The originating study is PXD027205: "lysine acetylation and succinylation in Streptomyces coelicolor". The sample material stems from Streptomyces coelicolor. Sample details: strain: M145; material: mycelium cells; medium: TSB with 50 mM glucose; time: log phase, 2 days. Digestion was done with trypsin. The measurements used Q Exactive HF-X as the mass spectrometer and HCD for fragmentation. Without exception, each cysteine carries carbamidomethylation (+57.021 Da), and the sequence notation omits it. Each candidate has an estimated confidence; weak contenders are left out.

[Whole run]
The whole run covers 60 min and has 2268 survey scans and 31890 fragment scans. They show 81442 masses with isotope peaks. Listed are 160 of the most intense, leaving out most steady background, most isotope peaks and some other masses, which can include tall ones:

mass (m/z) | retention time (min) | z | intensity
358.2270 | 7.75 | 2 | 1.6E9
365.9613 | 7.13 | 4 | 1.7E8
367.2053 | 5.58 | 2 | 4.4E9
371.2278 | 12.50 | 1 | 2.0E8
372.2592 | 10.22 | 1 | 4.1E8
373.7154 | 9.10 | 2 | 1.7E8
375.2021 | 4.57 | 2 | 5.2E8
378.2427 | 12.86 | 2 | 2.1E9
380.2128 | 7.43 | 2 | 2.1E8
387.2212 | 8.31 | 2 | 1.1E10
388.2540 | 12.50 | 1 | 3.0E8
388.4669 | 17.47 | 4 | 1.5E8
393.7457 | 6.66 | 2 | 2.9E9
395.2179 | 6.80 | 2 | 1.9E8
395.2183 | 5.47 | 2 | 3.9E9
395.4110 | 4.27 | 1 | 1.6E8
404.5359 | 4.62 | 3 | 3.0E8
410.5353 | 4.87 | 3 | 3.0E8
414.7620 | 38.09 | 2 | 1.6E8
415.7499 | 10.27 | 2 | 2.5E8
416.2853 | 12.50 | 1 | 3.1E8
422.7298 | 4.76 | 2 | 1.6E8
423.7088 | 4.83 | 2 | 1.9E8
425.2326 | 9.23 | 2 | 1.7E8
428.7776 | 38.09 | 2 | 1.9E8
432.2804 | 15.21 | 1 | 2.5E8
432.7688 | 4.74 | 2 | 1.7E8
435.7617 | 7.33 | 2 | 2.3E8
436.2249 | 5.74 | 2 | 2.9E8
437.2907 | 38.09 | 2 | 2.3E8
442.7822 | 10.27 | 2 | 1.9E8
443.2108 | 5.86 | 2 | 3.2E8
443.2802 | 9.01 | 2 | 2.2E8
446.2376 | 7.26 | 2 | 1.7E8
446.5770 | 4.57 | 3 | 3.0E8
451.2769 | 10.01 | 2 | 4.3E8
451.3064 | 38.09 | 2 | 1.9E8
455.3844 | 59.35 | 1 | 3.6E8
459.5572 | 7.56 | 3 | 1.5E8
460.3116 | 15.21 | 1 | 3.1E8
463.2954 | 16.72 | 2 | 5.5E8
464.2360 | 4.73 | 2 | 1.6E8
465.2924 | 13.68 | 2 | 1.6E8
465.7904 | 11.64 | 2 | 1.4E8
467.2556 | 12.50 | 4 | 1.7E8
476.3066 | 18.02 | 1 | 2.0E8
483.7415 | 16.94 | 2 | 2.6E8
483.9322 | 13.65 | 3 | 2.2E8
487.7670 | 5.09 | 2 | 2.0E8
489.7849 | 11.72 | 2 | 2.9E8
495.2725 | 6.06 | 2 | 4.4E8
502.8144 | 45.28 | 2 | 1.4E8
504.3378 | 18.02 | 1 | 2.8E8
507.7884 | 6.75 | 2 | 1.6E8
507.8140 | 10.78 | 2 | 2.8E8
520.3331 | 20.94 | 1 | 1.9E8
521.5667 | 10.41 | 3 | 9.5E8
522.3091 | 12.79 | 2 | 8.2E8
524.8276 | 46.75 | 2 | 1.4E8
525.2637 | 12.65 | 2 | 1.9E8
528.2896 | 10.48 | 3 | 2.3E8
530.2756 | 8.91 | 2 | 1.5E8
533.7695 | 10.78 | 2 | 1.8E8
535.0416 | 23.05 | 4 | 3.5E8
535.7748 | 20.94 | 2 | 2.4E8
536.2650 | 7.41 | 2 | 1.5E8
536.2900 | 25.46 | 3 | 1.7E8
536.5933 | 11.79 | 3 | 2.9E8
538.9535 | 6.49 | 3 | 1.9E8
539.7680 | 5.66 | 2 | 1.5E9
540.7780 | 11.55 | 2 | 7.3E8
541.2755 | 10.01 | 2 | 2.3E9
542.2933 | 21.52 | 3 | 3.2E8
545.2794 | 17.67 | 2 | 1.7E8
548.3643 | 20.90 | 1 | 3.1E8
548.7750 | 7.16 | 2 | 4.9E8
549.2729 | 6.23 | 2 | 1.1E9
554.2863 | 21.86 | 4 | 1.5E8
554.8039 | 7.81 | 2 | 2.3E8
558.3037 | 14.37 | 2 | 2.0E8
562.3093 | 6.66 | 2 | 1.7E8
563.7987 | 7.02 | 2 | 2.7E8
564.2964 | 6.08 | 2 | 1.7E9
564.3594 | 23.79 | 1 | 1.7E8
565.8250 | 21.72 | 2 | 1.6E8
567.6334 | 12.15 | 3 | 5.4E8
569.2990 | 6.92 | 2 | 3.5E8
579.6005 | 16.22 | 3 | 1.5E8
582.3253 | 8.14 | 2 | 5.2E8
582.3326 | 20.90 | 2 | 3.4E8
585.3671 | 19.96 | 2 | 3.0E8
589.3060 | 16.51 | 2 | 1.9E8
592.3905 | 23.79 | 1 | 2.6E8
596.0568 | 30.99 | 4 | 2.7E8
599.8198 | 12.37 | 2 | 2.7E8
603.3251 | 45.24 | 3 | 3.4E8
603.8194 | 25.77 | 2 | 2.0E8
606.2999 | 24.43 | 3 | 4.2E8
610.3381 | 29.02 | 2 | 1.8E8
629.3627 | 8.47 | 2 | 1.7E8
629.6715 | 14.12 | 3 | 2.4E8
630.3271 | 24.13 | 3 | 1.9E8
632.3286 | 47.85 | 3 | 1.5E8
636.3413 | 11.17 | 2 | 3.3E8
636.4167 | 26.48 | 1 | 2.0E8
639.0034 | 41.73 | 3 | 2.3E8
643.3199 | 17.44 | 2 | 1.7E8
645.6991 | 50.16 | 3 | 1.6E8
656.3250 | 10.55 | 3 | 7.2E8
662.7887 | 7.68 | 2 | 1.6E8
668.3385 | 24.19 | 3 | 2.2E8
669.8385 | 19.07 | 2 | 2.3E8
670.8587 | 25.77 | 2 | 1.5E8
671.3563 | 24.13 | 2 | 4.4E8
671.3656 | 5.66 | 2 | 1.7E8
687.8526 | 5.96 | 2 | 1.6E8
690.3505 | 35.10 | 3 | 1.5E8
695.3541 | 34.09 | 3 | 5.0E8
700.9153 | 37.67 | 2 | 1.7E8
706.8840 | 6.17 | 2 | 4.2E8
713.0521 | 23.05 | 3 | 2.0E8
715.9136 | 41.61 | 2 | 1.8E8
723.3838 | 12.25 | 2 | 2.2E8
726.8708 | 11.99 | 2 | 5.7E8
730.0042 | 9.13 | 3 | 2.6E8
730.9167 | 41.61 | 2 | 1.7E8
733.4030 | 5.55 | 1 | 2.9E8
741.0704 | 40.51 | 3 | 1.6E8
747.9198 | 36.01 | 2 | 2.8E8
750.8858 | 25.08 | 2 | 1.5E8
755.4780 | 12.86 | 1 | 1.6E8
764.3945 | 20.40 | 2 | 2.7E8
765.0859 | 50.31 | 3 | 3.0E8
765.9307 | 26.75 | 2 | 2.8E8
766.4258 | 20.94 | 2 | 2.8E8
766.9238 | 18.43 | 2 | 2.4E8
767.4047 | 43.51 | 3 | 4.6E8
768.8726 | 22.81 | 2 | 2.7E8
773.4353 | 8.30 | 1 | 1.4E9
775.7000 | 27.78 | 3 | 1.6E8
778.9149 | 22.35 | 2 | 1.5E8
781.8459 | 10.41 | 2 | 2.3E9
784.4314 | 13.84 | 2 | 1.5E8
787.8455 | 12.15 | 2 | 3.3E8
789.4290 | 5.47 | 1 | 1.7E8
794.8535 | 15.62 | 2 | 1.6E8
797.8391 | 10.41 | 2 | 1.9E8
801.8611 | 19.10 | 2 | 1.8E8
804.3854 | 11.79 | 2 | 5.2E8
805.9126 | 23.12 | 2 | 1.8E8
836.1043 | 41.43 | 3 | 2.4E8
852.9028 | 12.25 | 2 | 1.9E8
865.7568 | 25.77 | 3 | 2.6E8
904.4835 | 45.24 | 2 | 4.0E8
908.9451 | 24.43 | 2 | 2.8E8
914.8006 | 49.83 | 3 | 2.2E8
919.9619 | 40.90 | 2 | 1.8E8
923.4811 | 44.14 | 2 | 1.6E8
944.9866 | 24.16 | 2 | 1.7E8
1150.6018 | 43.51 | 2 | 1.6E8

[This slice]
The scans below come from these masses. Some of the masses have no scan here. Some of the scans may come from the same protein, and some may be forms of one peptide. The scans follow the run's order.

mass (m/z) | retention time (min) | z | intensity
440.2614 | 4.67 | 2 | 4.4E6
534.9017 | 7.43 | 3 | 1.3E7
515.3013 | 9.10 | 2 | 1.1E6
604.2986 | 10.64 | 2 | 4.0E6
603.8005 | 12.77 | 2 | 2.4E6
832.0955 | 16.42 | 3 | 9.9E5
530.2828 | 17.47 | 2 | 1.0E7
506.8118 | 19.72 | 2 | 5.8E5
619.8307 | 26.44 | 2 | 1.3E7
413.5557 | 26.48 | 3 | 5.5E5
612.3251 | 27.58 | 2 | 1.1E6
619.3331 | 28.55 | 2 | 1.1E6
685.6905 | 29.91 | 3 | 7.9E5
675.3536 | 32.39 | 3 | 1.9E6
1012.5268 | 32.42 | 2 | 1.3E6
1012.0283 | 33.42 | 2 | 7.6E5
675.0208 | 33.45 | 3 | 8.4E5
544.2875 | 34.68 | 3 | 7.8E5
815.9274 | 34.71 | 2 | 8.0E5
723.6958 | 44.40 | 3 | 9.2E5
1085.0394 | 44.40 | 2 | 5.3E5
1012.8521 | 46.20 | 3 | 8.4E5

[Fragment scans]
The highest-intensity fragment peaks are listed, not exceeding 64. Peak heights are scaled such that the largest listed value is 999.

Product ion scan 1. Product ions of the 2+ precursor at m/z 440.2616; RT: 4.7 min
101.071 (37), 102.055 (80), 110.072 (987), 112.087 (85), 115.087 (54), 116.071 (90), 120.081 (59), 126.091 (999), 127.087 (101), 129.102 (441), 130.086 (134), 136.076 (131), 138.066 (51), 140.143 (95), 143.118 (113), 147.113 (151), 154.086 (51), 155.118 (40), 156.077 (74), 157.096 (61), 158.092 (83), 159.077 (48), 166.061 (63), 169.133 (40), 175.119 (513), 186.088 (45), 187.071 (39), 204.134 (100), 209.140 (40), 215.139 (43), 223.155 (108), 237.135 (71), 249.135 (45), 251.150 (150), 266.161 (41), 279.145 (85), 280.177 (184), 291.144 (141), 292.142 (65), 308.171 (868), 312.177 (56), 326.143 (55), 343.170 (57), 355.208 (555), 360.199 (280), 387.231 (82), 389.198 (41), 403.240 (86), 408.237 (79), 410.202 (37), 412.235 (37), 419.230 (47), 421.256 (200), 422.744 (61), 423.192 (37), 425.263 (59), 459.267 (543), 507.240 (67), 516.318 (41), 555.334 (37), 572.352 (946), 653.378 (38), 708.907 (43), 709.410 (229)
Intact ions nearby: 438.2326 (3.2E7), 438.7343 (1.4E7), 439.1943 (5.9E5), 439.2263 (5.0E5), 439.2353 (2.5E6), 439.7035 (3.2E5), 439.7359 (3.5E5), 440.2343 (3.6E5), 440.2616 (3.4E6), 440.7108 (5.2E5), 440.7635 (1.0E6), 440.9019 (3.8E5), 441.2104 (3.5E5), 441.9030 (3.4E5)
Call: K(ac)HLVGQR
Estimated confidence: near certain
Annotation: 101.071 (imm. Q), 110.072 (imm. H), 112.087 (imm. R-NH3), 126.091 (imm. K(ac)-NH3), 129.102 (int(VG-CO)), 143.118 (a1), 157.096 (int(VG)), 158.092 (y1-NH3), 175.119 (y1), 186.088 (int(GQ)), 223.155 (int(HL-CO)), 251.150 (int(HL)), 280.177 (a2), 291.144 (b2-NH3), 308.171 (b2), 343.170 (y3-NH3), 355.208 (y6²⁺), 360.199 (y3), 403.240 (b3-H2O), 421.256 (b3), 459.267 (y4), 572.352 (y5), 709.410 (y6)

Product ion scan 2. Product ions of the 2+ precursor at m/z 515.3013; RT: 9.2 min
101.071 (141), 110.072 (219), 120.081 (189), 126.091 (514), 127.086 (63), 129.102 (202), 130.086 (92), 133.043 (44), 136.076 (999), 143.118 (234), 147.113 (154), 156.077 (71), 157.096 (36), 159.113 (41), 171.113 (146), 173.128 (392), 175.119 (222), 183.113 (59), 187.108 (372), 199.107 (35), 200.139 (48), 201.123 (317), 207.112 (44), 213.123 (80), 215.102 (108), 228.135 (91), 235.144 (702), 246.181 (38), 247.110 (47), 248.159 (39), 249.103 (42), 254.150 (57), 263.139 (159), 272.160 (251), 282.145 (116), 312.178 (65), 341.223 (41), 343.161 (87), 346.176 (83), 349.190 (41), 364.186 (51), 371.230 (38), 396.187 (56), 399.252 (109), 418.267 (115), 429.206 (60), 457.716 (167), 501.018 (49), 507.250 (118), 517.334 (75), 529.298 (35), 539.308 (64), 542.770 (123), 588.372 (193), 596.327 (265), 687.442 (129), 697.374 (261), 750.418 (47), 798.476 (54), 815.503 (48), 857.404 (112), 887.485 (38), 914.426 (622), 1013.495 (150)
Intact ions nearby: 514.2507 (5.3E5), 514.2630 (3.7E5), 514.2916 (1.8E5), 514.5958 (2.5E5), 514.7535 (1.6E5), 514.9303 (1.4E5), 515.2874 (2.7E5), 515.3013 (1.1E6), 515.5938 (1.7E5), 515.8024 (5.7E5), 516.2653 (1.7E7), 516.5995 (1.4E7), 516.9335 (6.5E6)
Call: DVQVAVK(ac)TK
Estimated confidence: near certain
Annotation: 101.071 (imm. Q), 126.091 (imm. K(ac)-NH3), 129.102 (y1-H2O), 130.086 (y1-NH3), 143.118 (imm. K(ac)), 147.113 (y1), 187.108 (a2), 215.102 (b2), 248.159 (y2), 343.161 (b3), 399.252 (y7-H2O²⁺), 418.267 (y3), 517.334 (y4), 588.372 (y5), 687.442 (y6), 798.476 (y7-NH3), 815.503 (y7)

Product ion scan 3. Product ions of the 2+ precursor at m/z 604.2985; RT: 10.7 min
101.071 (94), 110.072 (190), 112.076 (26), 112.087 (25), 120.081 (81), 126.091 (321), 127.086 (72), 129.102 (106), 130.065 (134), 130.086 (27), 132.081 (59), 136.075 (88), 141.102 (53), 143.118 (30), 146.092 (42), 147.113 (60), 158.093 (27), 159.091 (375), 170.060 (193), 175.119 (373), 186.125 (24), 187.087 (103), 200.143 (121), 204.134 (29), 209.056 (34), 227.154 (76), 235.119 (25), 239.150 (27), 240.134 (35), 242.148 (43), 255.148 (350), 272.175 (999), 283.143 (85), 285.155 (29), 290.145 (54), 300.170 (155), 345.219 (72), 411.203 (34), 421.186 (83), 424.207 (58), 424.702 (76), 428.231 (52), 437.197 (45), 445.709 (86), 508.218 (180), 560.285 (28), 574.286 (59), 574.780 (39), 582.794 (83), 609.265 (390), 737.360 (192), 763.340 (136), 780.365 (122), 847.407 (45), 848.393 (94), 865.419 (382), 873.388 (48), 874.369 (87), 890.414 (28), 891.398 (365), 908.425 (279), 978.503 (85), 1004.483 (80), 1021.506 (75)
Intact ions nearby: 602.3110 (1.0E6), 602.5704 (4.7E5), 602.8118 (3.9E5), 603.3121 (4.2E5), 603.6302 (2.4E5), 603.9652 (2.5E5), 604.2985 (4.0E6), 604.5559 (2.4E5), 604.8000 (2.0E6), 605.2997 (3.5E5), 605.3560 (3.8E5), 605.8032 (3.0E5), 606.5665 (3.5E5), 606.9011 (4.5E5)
Call: WIQK(carb)TSMDR
Estimated confidence: very likely
Annotation: 101.071 (imm. Q), 112.087 (imm. R-NH3), 158.093 (y1-NH3), 159.091 (imm. W), 175.119 (y1), 242.148 (int(IQ)), 272.175 (a2), 290.145 (y2), 300.170 (b2), 411.203 (b3-NH3), 421.186 (y3), 428.231 (b3), 445.709 (y7-H2O²⁺), 508.218 (y4), 609.265 (y5), 763.340 (y6-NH3), 780.365 (y6), 890.414 (y7-H2O), 891.398 (y7-NH3), 908.425 (y7), 1004.483 (y8-NH3), 1021.506 (y8)

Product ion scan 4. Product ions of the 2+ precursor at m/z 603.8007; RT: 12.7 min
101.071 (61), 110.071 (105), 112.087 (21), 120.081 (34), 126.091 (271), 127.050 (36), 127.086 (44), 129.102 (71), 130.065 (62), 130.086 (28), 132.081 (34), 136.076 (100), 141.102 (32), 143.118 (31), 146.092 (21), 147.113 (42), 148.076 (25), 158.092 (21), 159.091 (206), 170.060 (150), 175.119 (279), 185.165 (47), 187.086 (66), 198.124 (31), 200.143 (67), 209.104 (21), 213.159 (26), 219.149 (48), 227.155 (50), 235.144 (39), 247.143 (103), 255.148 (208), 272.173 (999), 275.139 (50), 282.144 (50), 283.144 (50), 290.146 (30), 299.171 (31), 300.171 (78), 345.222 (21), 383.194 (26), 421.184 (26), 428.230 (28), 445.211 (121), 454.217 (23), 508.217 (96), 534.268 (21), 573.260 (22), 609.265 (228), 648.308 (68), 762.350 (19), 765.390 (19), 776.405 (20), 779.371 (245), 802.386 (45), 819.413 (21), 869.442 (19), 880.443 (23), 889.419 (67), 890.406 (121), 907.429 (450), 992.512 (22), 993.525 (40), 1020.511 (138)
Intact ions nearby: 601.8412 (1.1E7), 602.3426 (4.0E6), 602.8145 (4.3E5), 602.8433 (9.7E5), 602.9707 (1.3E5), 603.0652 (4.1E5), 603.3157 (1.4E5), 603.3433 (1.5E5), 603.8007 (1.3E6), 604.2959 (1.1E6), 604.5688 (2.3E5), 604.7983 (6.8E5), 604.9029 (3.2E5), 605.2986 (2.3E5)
Compared with scan 3, this peptide measures about 1.00 Da lighter. Recurring here: scan 3's b2, b3, y1, y2, y3, y4 and y5. Shifted by that mass: that scan's y6 to 779.371, y7 to 907.429, y8 to 1020.511.
Call: WIQK(ac)TSMDR
Estimated confidence: near certain
Annotation: 101.071 (imm. Q), 112.087 (imm. R-NH3), 126.091 (imm. K(ac)-NH3), 143.118 (imm. K(ac)), 158.092 (y1-NH3), 159.091 (imm. W), 175.119 (y1), 272.173 (a2), 290.146 (y2), 299.171 (int(QK(ac))), 300.171 (b2), 421.184 (y3), 428.230 (b3), 445.211 (y7-H2O²⁺), 454.217 (y7²⁺), 508.217 (y4), 609.265 (y5), 762.350 (y6-NH3), 779.371 (y6), 889.419 (y7-H2O), 890.406 (y7-NH3), 907.429 (y7), 1020.511 (y8)

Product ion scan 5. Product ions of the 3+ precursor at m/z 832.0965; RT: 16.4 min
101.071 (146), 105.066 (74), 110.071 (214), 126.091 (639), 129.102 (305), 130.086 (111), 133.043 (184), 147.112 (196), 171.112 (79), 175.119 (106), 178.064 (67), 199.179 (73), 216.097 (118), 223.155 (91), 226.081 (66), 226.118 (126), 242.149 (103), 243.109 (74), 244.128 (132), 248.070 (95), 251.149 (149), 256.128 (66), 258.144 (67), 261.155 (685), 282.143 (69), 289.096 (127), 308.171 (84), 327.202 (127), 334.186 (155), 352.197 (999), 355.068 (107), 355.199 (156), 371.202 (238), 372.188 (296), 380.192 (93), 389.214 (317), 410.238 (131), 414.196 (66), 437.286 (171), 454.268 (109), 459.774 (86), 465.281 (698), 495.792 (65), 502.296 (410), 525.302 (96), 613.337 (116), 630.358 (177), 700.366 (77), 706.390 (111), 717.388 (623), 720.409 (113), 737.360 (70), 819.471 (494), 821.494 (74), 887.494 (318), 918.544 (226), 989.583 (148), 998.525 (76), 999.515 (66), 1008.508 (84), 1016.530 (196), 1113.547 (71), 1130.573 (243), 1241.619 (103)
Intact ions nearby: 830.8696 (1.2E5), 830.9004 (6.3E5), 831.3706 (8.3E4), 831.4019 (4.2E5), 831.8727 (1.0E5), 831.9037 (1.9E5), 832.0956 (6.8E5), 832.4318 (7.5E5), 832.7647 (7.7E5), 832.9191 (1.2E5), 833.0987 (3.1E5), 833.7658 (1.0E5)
Call: ITHIPTGVVASCQNEK(ac)SQLQNK
Estimated confidence: near certain
Annotation: 101.071 (imm. Q), 110.071 (imm. H), 126.091 (imm. K(ac)-NH3), 129.102 (y1-H2O), 130.086 (y1-NH3), 133.043 (imm. C(cam)), 147.112 (y1), 171.112 (int(VA)), 216.097 (int(SQ)), 223.155 (int(HI-CO)), 242.149 (int(QL)), 243.109 (int(QN)), 244.128 (y2-NH3), 248.070 (int(SC)), 251.149 (int(HI)), 256.128 (int(PTG)), 258.144 (int(K(ac)S)), 261.155 (y2), 289.096 (int(CQ)), 327.202 (int(GVVA)), 334.186 (b3-H2O), 352.197 (b3), 355.199 (int(PTGV)), 371.202 (y3-H2O), 372.188 (y3-NH3), 389.214 (y3), 410.238 (b8²⁺), 414.196 (int(NEK(ac))), 437.286 (a4), 454.268 (int(PTGVV)), 459.774 (b9²⁺), 465.281 (b4), 502.296 (y4), 525.302 (int(PTGVVA)), 613.337 (y5-NH3), 630.358 (y5), 700.366 (y6-NH3), 717.388 (y6), 720.409 (b7), 819.471 (b8), 887.494 (y7), 918.544 (b9), 989.583 (b10), 998.525 (y8-H2O), 999.515 (y8-NH3), 1016.530 (y8), 1113.547 (y9-NH3), 1130.573 (y9), 1241.619 (y10-NH3)

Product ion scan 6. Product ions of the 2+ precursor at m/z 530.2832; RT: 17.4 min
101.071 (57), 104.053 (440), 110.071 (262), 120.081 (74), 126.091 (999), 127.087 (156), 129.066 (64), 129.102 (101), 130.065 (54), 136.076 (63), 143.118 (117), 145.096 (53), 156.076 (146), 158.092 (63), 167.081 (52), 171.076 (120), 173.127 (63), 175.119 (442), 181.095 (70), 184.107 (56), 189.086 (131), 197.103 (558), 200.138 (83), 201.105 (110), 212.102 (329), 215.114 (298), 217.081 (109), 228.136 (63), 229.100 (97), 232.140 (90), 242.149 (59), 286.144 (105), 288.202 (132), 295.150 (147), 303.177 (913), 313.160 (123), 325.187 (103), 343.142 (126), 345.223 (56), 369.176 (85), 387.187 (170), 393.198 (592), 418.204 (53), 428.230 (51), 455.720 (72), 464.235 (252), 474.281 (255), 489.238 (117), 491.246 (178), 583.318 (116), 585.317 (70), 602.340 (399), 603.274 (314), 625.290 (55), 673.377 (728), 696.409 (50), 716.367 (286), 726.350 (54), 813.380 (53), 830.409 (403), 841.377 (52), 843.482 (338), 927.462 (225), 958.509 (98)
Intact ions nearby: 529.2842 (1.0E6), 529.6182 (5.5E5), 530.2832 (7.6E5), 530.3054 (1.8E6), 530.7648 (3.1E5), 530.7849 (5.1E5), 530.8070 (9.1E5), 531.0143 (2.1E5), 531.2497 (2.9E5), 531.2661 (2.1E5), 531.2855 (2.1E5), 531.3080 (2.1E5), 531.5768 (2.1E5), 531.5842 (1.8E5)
Call: TDK(ac)AQWLR
Estimated confidence: near certain
Annotation: 101.071 (imm. Q), 126.091 (imm. K(ac)-NH3), 143.118 (imm. K(ac)), 158.092 (y1-NH3), 175.119 (y1), 189.086 (a2), 217.081 (b2), 288.202 (y2), 369.176 (b3-H2O), 387.187 (b3), 428.230 (int(QWL)), 474.281 (y3), 585.317 (y4-NH3), 602.340 (y4), 673.377 (y5), 843.482 (y6), 958.509 (y7)

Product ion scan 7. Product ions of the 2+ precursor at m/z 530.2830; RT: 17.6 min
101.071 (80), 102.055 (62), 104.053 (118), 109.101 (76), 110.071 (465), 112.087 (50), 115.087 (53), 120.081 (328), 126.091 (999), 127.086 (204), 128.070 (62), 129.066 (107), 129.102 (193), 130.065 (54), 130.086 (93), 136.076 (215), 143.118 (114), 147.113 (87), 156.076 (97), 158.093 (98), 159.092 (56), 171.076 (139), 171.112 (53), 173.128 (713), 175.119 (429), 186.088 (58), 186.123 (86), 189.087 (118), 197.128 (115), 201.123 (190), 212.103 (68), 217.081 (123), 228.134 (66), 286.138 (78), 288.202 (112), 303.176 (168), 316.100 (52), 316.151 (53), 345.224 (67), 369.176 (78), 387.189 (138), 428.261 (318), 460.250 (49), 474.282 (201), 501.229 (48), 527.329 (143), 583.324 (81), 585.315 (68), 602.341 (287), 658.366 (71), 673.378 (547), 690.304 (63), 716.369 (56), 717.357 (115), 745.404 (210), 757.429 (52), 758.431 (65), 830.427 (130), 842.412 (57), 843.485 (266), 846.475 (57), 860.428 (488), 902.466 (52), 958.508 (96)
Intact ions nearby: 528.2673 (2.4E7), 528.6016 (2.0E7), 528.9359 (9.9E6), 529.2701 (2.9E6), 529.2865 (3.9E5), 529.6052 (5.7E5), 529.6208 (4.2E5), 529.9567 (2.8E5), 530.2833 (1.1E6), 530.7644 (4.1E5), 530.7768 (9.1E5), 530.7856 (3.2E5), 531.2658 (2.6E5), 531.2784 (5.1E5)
Same precursor as scan 6 and at about the same time. Recurring here: scan 6's b3, y1, y2, y3, y4, y5, y6 and y7.
Call: TDK(ac)AQWLR
Estimated confidence: near certain
Annotation: 101.071 (imm. Q), 112.087 (imm. R-NH3), 126.091 (imm. K(ac)-NH3), 143.118 (imm. K(ac)), 158.093 (y1-NH3), 159.092 (imm. W), 175.119 (y1), 189.087 (a2), 217.081 (b2), 288.202 (y2), 369.176 (b3-H2O), 387.189 (b3), 474.282 (y3), 585.315 (y4-NH3), 602.341 (y4), 673.378 (y5), 843.485 (y6), 958.508 (y7)

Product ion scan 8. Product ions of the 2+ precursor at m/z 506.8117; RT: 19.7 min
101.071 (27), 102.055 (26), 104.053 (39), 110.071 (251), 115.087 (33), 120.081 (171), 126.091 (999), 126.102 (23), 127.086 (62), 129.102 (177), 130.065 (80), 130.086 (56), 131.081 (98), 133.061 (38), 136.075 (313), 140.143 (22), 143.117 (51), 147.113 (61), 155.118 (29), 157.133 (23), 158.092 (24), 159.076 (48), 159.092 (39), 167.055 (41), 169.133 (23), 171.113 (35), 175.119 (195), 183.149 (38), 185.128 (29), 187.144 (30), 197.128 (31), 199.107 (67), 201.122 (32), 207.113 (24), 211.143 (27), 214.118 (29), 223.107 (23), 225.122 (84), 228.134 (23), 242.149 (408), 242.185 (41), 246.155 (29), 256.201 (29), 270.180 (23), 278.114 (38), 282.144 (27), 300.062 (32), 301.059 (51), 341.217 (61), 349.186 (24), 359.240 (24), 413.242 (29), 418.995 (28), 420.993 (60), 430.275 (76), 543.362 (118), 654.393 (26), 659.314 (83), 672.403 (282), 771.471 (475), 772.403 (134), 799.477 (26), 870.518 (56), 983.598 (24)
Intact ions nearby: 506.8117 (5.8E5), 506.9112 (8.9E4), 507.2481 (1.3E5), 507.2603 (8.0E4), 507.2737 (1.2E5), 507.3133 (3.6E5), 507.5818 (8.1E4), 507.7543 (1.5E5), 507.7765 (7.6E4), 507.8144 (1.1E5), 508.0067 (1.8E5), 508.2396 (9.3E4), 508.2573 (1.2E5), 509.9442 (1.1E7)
Call: AK(ac)VEIALAR
Estimated confidence: near certain
Annotation: 102.055 (imm. E), 126.091 (imm. K(ac)-NH3), 143.117 (imm. K(ac)), 158.092 (y1-NH3), 175.119 (y1), 225.122 (b2-NH3), 242.149 (b2), 246.155 (y2), 341.217 (b3), 359.240 (y3), 413.242 (int(VEIA)), 430.275 (y4), 543.362 (y5), 672.403 (y6), 771.471 (y7)

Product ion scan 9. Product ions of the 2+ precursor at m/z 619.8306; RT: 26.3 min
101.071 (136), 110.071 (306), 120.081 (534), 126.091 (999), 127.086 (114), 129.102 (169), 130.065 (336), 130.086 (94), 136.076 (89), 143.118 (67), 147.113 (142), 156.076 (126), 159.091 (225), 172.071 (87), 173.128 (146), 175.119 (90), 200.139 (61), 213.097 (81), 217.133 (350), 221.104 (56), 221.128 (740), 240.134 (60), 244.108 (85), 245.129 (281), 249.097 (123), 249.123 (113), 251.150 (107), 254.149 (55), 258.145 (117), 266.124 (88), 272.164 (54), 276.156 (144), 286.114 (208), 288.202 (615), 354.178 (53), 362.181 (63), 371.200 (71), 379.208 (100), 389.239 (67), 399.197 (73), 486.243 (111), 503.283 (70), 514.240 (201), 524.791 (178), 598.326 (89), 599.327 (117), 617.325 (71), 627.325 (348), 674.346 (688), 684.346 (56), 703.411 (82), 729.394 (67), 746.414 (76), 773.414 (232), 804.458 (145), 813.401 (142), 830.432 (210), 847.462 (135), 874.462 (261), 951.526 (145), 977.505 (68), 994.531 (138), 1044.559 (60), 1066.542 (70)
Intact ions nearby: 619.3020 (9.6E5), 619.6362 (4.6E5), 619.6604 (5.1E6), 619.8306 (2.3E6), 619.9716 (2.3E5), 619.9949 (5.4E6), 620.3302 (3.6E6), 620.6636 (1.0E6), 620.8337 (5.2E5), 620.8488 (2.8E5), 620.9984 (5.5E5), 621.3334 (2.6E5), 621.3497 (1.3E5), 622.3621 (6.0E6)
Call: FPFTTK(carb)ADLR
Estimated confidence: very likely
Annotation: 120.081 (imm. F), 175.119 (y1), 217.133 (a2), 245.129 (b2), 288.202 (y2), 729.394 (y6-NH3), 746.414 (y6), 830.432 (y7-NH3), 847.462 (y7), 977.505 (y8-NH3), 994.531 (y8)

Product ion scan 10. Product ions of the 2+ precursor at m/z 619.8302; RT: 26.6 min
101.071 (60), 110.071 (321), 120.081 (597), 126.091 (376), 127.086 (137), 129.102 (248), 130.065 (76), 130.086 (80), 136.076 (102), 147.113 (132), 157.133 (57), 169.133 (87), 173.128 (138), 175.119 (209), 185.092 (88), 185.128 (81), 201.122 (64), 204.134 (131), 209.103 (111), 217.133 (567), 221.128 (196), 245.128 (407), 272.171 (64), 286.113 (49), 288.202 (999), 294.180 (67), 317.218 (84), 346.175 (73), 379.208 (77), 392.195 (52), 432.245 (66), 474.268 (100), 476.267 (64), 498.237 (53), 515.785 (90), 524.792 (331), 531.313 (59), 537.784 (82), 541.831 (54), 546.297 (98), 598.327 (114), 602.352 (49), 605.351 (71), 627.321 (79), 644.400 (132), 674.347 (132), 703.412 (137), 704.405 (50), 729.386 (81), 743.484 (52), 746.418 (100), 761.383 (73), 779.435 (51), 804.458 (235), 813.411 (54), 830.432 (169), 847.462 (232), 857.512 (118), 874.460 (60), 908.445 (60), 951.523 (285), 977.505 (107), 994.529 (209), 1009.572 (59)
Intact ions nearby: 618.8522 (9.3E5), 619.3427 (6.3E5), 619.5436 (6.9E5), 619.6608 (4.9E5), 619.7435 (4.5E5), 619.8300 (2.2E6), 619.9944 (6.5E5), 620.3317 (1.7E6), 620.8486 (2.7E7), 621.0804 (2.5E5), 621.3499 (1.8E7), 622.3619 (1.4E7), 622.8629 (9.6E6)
The same precursor as scan 9 and at about the same time. Recurring here: scan 9's b2, y1, y2, y6, y7 and y8.
Call: FPFTTK(carb)ADLR
Estimated confidence: likely
Annotation: 120.081 (imm. F), 175.119 (y1), 217.133 (a2), 245.128 (b2), 288.202 (y2), 346.175 (int(PFT)), 392.195 (b3), 474.268 (y4), 537.784 (y9-NH3²⁺), 546.297 (y9²⁺), 729.386 (y6-NH3), 746.418 (y6), 830.432 (y7-NH3), 847.462 (y7), 977.505 (y8-NH3), 994.529 (y8)

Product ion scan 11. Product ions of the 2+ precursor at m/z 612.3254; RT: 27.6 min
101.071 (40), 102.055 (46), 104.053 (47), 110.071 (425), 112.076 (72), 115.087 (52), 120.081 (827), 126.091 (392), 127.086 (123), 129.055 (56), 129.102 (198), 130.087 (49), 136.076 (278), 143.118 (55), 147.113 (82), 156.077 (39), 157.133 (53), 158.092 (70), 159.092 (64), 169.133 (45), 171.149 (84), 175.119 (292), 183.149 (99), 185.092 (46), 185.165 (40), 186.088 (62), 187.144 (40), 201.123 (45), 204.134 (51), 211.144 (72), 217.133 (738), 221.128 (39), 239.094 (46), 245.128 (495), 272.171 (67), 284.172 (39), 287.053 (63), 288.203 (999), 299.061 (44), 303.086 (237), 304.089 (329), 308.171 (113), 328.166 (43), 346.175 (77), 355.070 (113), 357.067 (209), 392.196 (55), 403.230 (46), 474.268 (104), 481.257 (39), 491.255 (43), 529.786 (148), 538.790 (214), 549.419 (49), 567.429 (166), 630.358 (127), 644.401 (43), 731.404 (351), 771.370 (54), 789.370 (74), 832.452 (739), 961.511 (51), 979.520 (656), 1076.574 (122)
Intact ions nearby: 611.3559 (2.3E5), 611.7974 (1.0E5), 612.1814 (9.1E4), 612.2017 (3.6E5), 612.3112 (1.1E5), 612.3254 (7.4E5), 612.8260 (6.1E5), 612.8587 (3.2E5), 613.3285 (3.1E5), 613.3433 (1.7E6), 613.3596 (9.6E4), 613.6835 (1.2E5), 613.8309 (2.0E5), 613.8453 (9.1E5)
Relative to scan 9, the neutral mass is about 15.01 Da lighter. Shared peaks include that scan's b2, y1 and y2. Shifted by that mass: scan 9's y6 to 731.404, y7 to 832.452, y8 to 979.520.
Call: FPFTTK(fo)ADLR
Estimated confidence: very likely
Annotation: 120.081 (imm. F), 158.092 (y1-NH3), 175.119 (y1), 217.133 (a2), 245.128 (b2), 288.203 (y2), 328.166 (int(PFT-H2O)), 346.175 (int(PFT)), 392.196 (b3), 403.230 (y3), 474.268 (y4), 481.257 (y8-H2O²⁺), 529.786 (y9-H2O²⁺), 538.790 (y9²⁺), 630.358 (y5), 731.404 (y6), 832.452 (y7), 961.511 (y8-H2O), 979.520 (y8), 1076.574 (y9)

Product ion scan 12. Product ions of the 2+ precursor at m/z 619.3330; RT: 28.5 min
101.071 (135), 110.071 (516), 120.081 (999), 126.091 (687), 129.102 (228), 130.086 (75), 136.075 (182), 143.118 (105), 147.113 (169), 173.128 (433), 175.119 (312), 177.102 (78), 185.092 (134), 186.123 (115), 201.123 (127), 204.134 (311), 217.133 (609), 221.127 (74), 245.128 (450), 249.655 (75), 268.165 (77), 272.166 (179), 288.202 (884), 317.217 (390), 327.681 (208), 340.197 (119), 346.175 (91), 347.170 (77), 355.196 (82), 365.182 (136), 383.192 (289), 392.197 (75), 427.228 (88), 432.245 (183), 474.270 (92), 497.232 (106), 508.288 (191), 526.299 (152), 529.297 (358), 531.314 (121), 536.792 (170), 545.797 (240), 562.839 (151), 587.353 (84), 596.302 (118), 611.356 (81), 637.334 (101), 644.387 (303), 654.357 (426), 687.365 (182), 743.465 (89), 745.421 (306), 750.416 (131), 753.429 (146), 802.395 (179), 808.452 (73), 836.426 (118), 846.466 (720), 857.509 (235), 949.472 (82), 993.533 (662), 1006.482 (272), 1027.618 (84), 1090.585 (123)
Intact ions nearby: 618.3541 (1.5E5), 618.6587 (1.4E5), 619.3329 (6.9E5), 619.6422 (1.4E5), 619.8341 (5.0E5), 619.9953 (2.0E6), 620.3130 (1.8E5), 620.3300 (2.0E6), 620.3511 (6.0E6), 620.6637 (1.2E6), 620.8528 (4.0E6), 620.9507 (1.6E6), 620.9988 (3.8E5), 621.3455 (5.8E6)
Compared with scan 9, this peptide measures about 1.00 Da lighter. The peaks in common include that scan's b2, y1 and y2. Shifted by that mass: that scan's y6 to 745.421, y7 to 846.466, y8 to 993.533.
Call: FPFTTK(ac)ADLR
Estimated confidence: near certain
Annotation: 120.081 (imm. F), 126.091 (imm. K(ac)-NH3), 143.118 (imm. K(ac)), 175.119 (y1), 217.133 (a2), 245.128 (b2), 288.202 (y2), 346.175 (int(PFT)), 392.197 (b3), 474.270 (y4), 536.792 (y9-H2O²⁺), 545.797 (y9²⁺), 745.421 (y6), 846.466 (y7), 993.533 (y8), 1090.585 (y9)

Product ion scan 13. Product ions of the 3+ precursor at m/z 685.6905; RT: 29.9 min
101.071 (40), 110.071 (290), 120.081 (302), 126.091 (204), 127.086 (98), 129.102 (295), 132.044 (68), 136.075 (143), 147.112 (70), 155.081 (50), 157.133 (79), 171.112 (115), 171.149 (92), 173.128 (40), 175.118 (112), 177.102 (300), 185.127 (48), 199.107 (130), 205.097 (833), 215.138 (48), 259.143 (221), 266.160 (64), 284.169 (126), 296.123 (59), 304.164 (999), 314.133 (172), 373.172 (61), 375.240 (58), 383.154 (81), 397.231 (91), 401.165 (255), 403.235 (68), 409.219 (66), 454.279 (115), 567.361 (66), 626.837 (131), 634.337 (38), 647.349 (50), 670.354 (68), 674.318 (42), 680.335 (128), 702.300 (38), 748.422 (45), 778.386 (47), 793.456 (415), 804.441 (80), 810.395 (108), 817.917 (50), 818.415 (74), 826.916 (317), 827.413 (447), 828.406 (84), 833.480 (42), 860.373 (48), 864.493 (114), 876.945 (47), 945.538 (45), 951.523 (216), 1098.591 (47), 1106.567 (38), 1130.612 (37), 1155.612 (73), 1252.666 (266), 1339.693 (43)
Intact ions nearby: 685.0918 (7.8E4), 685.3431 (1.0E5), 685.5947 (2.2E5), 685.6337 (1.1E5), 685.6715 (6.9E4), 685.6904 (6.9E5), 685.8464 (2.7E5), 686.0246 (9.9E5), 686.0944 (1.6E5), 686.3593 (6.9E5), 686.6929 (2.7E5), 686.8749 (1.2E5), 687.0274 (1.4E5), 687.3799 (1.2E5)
Call: GFVVPTDSPGFSAPEIK(ac)HK
Estimated confidence: near certain
Annotation: 110.071 (imm. H), 120.081 (imm. F), 126.091 (imm. K(ac)-NH3), 127.086 (int(PG-CO)), 129.102 (y1-H2O), 147.112 (y1), 155.081 (int(PG)), 171.112 (int(PT-CO)), 177.102 (a2), 199.107 (int(PT)), 205.097 (b2), 266.160 (y2-H2O), 284.169 (y2), 296.123 (int(PTD-H2O)), 304.164 (b3), 314.133 (int(PTD)), 375.240 (a4), 397.231 (y6²⁺), 401.165 (int(PTDS)), 403.235 (b4), 454.279 (y3), 567.361 (y4), 626.837 (y11²⁺), 647.349 (int(PEIK(ac)H)), 670.354 (y12²⁺), 778.386 (y14²⁺), 793.456 (y6), 817.917 (y15-H2O²⁺), 818.415 (y15-H2O²⁺ 13C), 826.916 (y15²⁺), 827.413 (y15²⁺ 13C), 864.493 (y7), 951.523 (y8), 1098.591 (y9), 1155.612 (y10), 1252.666 (y11), 1339.693 (y12)

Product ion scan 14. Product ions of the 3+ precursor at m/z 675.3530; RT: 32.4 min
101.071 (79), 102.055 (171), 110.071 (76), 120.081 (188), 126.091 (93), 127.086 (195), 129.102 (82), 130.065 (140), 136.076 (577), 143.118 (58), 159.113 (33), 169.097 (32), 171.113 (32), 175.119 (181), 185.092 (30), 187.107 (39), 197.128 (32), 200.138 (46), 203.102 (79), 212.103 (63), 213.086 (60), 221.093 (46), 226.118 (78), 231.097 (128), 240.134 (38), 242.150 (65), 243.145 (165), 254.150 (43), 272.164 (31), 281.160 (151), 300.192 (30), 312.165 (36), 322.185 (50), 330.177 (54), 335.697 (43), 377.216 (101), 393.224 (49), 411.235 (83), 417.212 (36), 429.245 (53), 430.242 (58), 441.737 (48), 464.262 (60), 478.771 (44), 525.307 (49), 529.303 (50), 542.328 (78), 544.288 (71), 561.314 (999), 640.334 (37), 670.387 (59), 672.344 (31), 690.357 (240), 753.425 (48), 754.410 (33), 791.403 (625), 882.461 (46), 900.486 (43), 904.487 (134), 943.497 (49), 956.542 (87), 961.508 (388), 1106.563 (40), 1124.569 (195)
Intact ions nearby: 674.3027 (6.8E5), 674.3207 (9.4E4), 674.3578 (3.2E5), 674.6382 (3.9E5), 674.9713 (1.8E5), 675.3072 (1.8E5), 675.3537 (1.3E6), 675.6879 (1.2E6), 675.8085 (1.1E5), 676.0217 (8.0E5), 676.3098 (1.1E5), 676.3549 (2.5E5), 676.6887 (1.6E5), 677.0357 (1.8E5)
Call: AK(carb)SVLQTEYGLTEPAAFR
Estimated confidence: likely
Competing matches: (carb)-AKSVLQTEYGLTEPAAFR (long shot)
Annotation (first sequence): 101.071 (imm. Q), 102.055 (imm. E), 120.081 (imm. F), 136.076 (imm. Y), 143.118 (int(GL-CO)), 159.113 (int(SV-CO)), 169.097 (int(PA)), 171.113 (int(GL)), 175.119 (y1), 187.107 (int(SV)), 203.102 (int(TE-CO)), 213.086 (int(TE-H2O)), 221.093 (int(YG)), 226.118 (b2-NH3), 231.097 (int(TE)), 240.134 (int(PAA)), 242.150 (int(LQ)), 243.145 (b2), 281.160 (y5²⁺), 300.192 (int(SVL)), 312.165 (b3-H2O), 322.185 (y2), 330.177 (b3), 335.697 (b6²⁺), 377.216 (b7-H2O²⁺), 393.224 (y3), 411.235 (b4-H2O), 429.245 (b4), 441.737 (b8-H2O²⁺), 464.262 (y4), 525.307 (b5-NH3), 542.328 (b5), 544.288 (y5-NH3), 561.314 (y5), 670.387 (b6), 672.344 (y6-H2O), 690.357 (y6), 753.425 (b7-H2O), 754.410 (b7-NH3), 791.403 (y7), 882.461 (b8-H2O), 900.486 (b8), 904.487 (y8), 943.497 (y9-H2O), 961.508 (y9), 1106.563 (y10-H2O), 1124.569 (y10)

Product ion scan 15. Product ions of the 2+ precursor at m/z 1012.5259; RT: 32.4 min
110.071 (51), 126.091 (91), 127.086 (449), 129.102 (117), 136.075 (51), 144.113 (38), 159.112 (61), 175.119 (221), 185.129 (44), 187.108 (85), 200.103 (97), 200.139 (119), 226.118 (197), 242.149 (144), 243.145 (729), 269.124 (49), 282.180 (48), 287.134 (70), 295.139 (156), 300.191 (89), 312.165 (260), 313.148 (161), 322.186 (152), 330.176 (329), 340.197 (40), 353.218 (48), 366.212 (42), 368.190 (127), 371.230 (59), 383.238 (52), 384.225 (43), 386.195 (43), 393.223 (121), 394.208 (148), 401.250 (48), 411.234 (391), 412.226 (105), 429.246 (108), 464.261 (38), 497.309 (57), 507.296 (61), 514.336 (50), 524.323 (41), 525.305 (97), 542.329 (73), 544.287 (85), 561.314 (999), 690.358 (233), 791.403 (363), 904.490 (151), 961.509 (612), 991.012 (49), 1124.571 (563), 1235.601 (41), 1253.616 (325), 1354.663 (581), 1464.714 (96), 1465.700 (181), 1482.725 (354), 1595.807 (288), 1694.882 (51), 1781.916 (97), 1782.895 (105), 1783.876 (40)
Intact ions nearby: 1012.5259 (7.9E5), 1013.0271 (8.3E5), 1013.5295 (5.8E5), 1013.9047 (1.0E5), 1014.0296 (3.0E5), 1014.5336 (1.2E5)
Call: AK(carb)SVLQTEYGLTEPAAFR
Estimated confidence: very likely
Annotation: 136.075 (imm. Y), 159.112 (int(SV-CO)), 175.119 (y1), 187.108 (int(SV)), 226.118 (b2-NH3), 242.149 (int(LQ)), 243.145 (b2), 282.180 (int(SVL-H2O)), 300.191 (int(SVL)), 312.165 (b3-H2O), 313.148 (b3-NH3), 322.186 (y2), 330.176 (b3), 393.223 (y3), 401.250 (a4), 411.234 (b4-H2O), 429.246 (b4), 464.261 (y4), 514.336 (a5), 524.323 (b5-H2O), 525.305 (b5-NH3), 542.329 (b5), 544.287 (y5-NH3), 561.314 (y5), 690.358 (y6), 791.403 (y7), 904.490 (y8), 961.509 (y9), 1124.571 (y10), 1235.601 (y11-H2O), 1253.616 (y11), 1354.663 (y12), 1464.714 (y13-H2O), 1465.700 (y13-NH3), 1482.725 (y13), 1595.807 (y14), 1694.882 (y15), 1781.916 (y16)

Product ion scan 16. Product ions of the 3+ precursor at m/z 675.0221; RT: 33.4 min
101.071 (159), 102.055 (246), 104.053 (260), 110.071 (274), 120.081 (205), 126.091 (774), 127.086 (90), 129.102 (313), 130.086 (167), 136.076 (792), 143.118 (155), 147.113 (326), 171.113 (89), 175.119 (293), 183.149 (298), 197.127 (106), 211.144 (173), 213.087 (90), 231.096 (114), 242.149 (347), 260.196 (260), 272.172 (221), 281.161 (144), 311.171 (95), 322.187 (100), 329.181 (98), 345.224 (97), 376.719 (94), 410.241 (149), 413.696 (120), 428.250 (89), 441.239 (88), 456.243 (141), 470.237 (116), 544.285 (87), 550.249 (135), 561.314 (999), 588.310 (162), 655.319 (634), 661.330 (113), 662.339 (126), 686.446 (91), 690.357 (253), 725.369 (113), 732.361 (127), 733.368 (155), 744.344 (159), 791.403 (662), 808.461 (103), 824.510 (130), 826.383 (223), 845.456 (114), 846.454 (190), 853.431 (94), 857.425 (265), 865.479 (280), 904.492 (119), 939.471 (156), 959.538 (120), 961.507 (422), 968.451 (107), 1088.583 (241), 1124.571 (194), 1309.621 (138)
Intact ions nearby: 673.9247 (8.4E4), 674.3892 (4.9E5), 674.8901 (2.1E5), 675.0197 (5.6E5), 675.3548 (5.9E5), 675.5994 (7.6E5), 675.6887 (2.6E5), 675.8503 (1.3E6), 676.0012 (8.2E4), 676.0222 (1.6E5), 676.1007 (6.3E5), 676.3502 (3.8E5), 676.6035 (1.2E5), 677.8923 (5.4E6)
Against scan 15, the neutral mass is about 0.99 Da lighter. Shared peaks include that scan's y1, y2, y5, y6, y7, y8, y9 and y10. Moved by the same mass: that scan's b2 to 242.149, b3 to 329.181, b4 to 428.250.
Call: AK(ac)SVLQTEYGLTEPAAFR
Estimated confidence: near certain
Annotation: 101.071 (imm. Q), 102.055 (imm. E), 120.081 (imm. F), 126.091 (imm. K(ac)-NH3), 136.076 (imm. Y), 143.118 (imm. K(ac)), 175.119 (y1), 242.149 (b2), 281.161 (y5²⁺), 311.171 (b3-H2O), 322.187 (y2), 329.181 (b3), 376.719 (b7-H2O²⁺), 410.241 (b4-H2O), 428.250 (b4), 441.239 (b8-H2O²⁺), 544.285 (y5-NH3), 561.314 (y5), 690.357 (y6), 791.403 (y7), 904.492 (y8), 961.507 (y9), 1124.571 (y10)

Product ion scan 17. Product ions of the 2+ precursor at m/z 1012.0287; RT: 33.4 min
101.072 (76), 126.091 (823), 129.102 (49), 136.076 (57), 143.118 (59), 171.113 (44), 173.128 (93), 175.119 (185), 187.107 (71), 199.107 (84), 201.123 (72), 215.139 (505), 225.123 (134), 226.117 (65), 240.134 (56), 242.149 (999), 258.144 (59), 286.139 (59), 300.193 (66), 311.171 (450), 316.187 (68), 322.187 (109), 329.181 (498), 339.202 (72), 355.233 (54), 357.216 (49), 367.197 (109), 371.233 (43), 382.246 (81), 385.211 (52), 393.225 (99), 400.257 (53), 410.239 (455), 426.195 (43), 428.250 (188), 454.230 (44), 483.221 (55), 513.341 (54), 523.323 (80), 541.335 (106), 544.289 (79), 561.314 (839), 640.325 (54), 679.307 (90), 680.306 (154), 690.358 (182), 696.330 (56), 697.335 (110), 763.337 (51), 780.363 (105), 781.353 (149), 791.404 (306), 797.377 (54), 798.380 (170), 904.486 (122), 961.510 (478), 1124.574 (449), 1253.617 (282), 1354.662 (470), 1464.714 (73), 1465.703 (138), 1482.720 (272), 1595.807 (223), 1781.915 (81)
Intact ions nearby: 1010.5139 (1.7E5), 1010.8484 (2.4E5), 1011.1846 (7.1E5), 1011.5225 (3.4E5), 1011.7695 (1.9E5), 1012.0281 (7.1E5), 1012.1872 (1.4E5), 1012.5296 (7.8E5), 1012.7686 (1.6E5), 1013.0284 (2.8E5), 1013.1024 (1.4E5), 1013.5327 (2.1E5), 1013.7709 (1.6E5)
Same neutral mass as scan 16, in a different charge state and at about the same time. Shared peaks include that scan's y1, y2, y5, y6, y7, y8, y9 and y10.
Call: AK(ac)SVLQTEYGLTEPAAFR
Estimated confidence: near certain
Annotation: 101.072 (imm. Q), 126.091 (imm. K(ac)-NH3), 136.076 (imm. Y), 143.118 (imm. K(ac)), 171.113 (int(GL)), 175.119 (y1), 187.107 (int(SV)), 215.139 (int(LT)), 225.123 (b2-NH3), 240.134 (int(PAA)), 242.149 (b2), 258.144 (int(K(ac)S)), 300.193 (int(SVL)), 311.171 (b3-H2O), 322.187 (y2), 329.181 (b3), 339.202 (int(K(ac)SV-H2O)), 357.216 (int(K(ac)SV)), 393.225 (y3), 400.257 (a4), 410.239 (b4-H2O), 428.250 (b4), 513.341 (a5), 523.323 (b5-H2O), 541.335 (b5), 544.289 (y5-NH3), 561.314 (y5), 690.358 (y6), 791.404 (y7), 904.486 (y8), 961.510 (y9), 1124.574 (y10), 1253.617 (y11), 1354.662 (y12), 1464.714 (y13-H2O), 1465.703 (y13-NH3), 1482.720 (y13), 1595.807 (y14), 1781.915 (y16)

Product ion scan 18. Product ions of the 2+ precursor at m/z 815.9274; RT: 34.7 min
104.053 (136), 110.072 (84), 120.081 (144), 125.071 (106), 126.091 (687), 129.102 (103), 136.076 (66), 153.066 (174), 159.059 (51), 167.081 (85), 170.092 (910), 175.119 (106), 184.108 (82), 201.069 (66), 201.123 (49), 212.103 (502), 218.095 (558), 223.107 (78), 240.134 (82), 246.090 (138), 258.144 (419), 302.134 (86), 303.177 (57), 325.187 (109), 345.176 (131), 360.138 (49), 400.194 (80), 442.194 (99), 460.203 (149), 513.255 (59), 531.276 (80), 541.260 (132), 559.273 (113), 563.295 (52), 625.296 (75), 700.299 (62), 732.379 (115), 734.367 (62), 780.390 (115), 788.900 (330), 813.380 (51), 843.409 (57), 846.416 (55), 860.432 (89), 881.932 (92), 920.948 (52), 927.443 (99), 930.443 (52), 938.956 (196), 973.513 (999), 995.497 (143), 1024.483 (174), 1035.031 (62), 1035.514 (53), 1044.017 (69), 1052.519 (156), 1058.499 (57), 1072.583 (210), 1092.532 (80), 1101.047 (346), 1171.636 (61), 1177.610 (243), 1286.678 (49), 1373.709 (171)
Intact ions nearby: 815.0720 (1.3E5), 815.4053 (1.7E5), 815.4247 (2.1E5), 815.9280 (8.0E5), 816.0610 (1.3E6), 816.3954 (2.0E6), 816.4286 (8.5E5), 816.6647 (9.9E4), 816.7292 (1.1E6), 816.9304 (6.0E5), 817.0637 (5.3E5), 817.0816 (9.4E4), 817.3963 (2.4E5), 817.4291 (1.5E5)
Call: SK(ac)SDVVPAIEMAVSR
Estimated confidence: near certain
Annotation: 104.053 (imm. M), 126.091 (imm. K(ac)-NH3), 175.119 (y1), 240.134 (b2-H2O), 258.144 (b2), 302.134 (int(SDV)), 345.176 (b3), 442.194 (b4-H2O), 460.203 (b4), 531.276 (a5), 541.260 (b5-H2O), 559.273 (b5), 563.295 (y5), 973.513 (y9), 1072.583 (y10), 1286.678 (y12), 1373.709 (y13)

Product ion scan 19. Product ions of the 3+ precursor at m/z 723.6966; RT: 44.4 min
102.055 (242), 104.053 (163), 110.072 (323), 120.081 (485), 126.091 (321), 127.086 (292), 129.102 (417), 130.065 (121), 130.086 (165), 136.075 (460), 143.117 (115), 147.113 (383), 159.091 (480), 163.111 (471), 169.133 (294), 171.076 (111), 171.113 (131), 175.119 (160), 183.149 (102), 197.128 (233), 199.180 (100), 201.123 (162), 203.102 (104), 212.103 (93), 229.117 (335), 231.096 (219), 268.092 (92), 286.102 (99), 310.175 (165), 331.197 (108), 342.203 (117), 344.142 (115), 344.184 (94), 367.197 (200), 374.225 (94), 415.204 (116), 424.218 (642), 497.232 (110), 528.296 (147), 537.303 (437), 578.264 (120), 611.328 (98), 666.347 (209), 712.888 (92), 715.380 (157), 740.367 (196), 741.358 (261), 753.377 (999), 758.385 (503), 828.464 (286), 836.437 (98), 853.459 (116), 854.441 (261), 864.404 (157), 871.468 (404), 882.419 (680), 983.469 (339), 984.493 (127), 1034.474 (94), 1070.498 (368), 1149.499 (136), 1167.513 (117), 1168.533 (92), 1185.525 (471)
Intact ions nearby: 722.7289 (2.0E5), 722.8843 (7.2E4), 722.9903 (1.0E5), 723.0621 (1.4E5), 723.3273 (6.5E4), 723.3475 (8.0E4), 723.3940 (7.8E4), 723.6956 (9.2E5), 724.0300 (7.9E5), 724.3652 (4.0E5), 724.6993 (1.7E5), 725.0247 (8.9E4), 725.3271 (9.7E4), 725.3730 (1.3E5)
Call: IGWK(carb)TEIIDSTESELGGYK
Estimated confidence: very likely
Annotation: 102.055 (imm. E), 129.102 (y1-H2O), 130.086 (y1-NH3), 136.075 (imm. Y), 143.117 (a2), 147.113 (y1), 159.091 (imm. W), 171.113 (b2), 201.123 (int(ID-CO)), 203.102 (int(TE-CO)), 229.117 (int(ID)), 231.096 (int(TE)), 310.175 (y2), 342.203 (int(IID)), 344.184 (int(TEI)), 367.197 (y3), 424.218 (y4), 528.296 (b4), 537.303 (y5), 611.328 (b5-H2O), 666.347 (y6), 740.367 (b6-H2O), 741.358 (b6-NH3), 753.377 (y7), 758.385 (b6), 853.459 (b7-H2O), 854.441 (b7-NH3), 864.404 (y8-H2O), 871.468 (b7), 882.419 (y8), 983.469 (y9), 1070.498 (y10), 1167.513 (y11-H2O), 1185.525 (y11)

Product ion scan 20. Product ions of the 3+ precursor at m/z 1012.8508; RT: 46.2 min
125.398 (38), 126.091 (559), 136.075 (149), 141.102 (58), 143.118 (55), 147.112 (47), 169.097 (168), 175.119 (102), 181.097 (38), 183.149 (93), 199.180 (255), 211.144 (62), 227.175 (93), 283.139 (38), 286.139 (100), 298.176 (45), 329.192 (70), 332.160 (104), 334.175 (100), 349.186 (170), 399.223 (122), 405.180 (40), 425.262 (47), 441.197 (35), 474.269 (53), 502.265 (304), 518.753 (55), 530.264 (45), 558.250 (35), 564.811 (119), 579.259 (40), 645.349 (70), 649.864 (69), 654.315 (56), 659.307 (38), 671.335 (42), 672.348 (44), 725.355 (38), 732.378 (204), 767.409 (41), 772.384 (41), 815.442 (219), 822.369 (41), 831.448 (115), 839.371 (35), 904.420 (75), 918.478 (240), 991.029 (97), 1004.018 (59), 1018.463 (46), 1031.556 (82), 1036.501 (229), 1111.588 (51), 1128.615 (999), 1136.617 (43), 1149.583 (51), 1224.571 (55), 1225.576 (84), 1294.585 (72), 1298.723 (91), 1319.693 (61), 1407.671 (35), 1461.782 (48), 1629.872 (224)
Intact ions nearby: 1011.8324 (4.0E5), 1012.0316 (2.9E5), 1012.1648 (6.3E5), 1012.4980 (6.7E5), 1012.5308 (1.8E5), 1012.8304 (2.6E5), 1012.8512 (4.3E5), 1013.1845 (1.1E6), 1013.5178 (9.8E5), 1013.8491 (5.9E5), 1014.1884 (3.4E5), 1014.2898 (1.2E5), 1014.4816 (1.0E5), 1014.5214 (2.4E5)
Call: LIGDLMEYCAAGIPAYK(ac)PLSVSGYHIR
Estimated confidence: near certain
Annotation: 126.091 (imm. K(ac)-NH3), 136.075 (imm. Y), 141.102 (int(PA-CO)), 143.118 (imm. K(ac)), 169.097 (int(PA)), 175.119 (y1), 183.149 (int(IP-CO)), 199.180 (a2), 211.144 (int(IP)), 227.175 (b2), 286.139 (int(IGD)), 298.176 (int(PLS)), 332.160 (int(PAY)), 334.175 (int(YK(ac))), 399.223 (b4), 425.262 (y3), 502.265 (int(PAYK(ac))), 564.811 (y10²⁺), 645.349 (y5), 649.864 (y11²⁺), 732.378 (y6), 772.384 (b7), 815.442 (y14²⁺), 831.448 (y7), 918.478 (y8), 1031.556 (y9), 1111.588 (y10-NH3), 1128.615 (y10), 1294.585 (b12), 1298.723 (y11), 1407.671 (b13), 1461.782 (y12), 1629.872 (y14)

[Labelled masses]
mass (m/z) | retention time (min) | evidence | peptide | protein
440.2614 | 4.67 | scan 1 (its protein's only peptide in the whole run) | K(ac)HLVGQR | cvnA5 (rests on one peptide)
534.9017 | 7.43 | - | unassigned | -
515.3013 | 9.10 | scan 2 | DVQVAVK(ac)TK | prfA
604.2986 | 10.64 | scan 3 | WIQK(carb)TSMDR | Transcriptional regulatory protein PdtaR (Q9S2J0)
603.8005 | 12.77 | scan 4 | WIQK(ac)TSMDR | Transcriptional regulatory protein PdtaR (Q9S2J0)
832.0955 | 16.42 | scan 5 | ITHIPTGVVASCQNEK(ac)SQLQNK | prfA
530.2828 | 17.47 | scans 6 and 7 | TDK(ac)AQWLR | icmA
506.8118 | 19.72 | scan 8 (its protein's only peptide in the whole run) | AK(ac)VEIALAR | smpB (rests on one peptide)
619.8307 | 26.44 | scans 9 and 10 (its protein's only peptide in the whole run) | FPFTTK(carb)ADLR | paaK (rests on one peptide)
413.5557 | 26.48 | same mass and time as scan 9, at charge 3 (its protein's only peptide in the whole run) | FPFTTK(carb)ADLR | paaK (rests on one peptide)
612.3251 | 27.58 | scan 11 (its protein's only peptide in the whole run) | FPFTTK(fo)ADLR | paaK (rests on one peptide)
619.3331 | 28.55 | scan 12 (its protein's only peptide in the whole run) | FPFTTK(ac)ADLR | paaK (rests on one peptide)
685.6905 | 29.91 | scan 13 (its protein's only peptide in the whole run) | GFVVPTDSPGFSAPEIK(ac)HK | Acyl CoA dehydrogenase (Q9EWX6) (rests on one peptide)
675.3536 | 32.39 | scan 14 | AK(carb)SVLQTEYGLTEPAAFR (site uncertain) | Transcriptional regulatory protein PdtaR (Q9S2J0)
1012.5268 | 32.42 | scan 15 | AK(carb)SVLQTEYGLTEPAAFR | Transcriptional regulatory protein PdtaR (Q9S2J0)
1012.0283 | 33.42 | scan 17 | AK(ac)SVLQTEYGLTEPAAFR | Transcriptional regulatory protein PdtaR (Q9S2J0)
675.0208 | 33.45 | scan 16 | AK(ac)SVLQTEYGLTEPAAFR | Transcriptional regulatory protein PdtaR (Q9S2J0)
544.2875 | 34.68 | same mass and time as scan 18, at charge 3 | SK(ac)SDVVPAIEMAVSR | Transcriptional regulatory protein PdtaR (Q9S2J0)
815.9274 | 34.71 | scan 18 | SK(ac)SDVVPAIEMAVSR | Transcriptional regulatory protein PdtaR (Q9S2J0)
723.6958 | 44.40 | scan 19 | IGWK(carb)TEIIDSTESELGGYK | prfA
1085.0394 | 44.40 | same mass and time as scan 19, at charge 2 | IGWK(carb)TEIIDSTESELGGYK | prfA
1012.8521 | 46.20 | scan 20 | LIGDLMEYCAAGIPAYK(ac)PLSVSGYHIR | icmA

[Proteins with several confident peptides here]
- Scans 2, 5 and 19: 3 peptides of Peptide chain release factor 1 (prfA, Q9K4E4). These scans cover residues 135-162 and 248-269 of its 358 residues.
- Scans 3, 4, 14, 15, 16, 17 and 18: 3 peptides of Transcriptional regulatory protein PdtaR (SCO2013, Q9S2J0). These scans cover residues 128-142 and 169-195 of its 218 residues.
- Scans 6, 7 and 20: 2 peptides of Isobutyryl-CoA mutase A (icmA, Q7AKG5). These scans cover residues 211-237 and 311-318 of its 566 residues.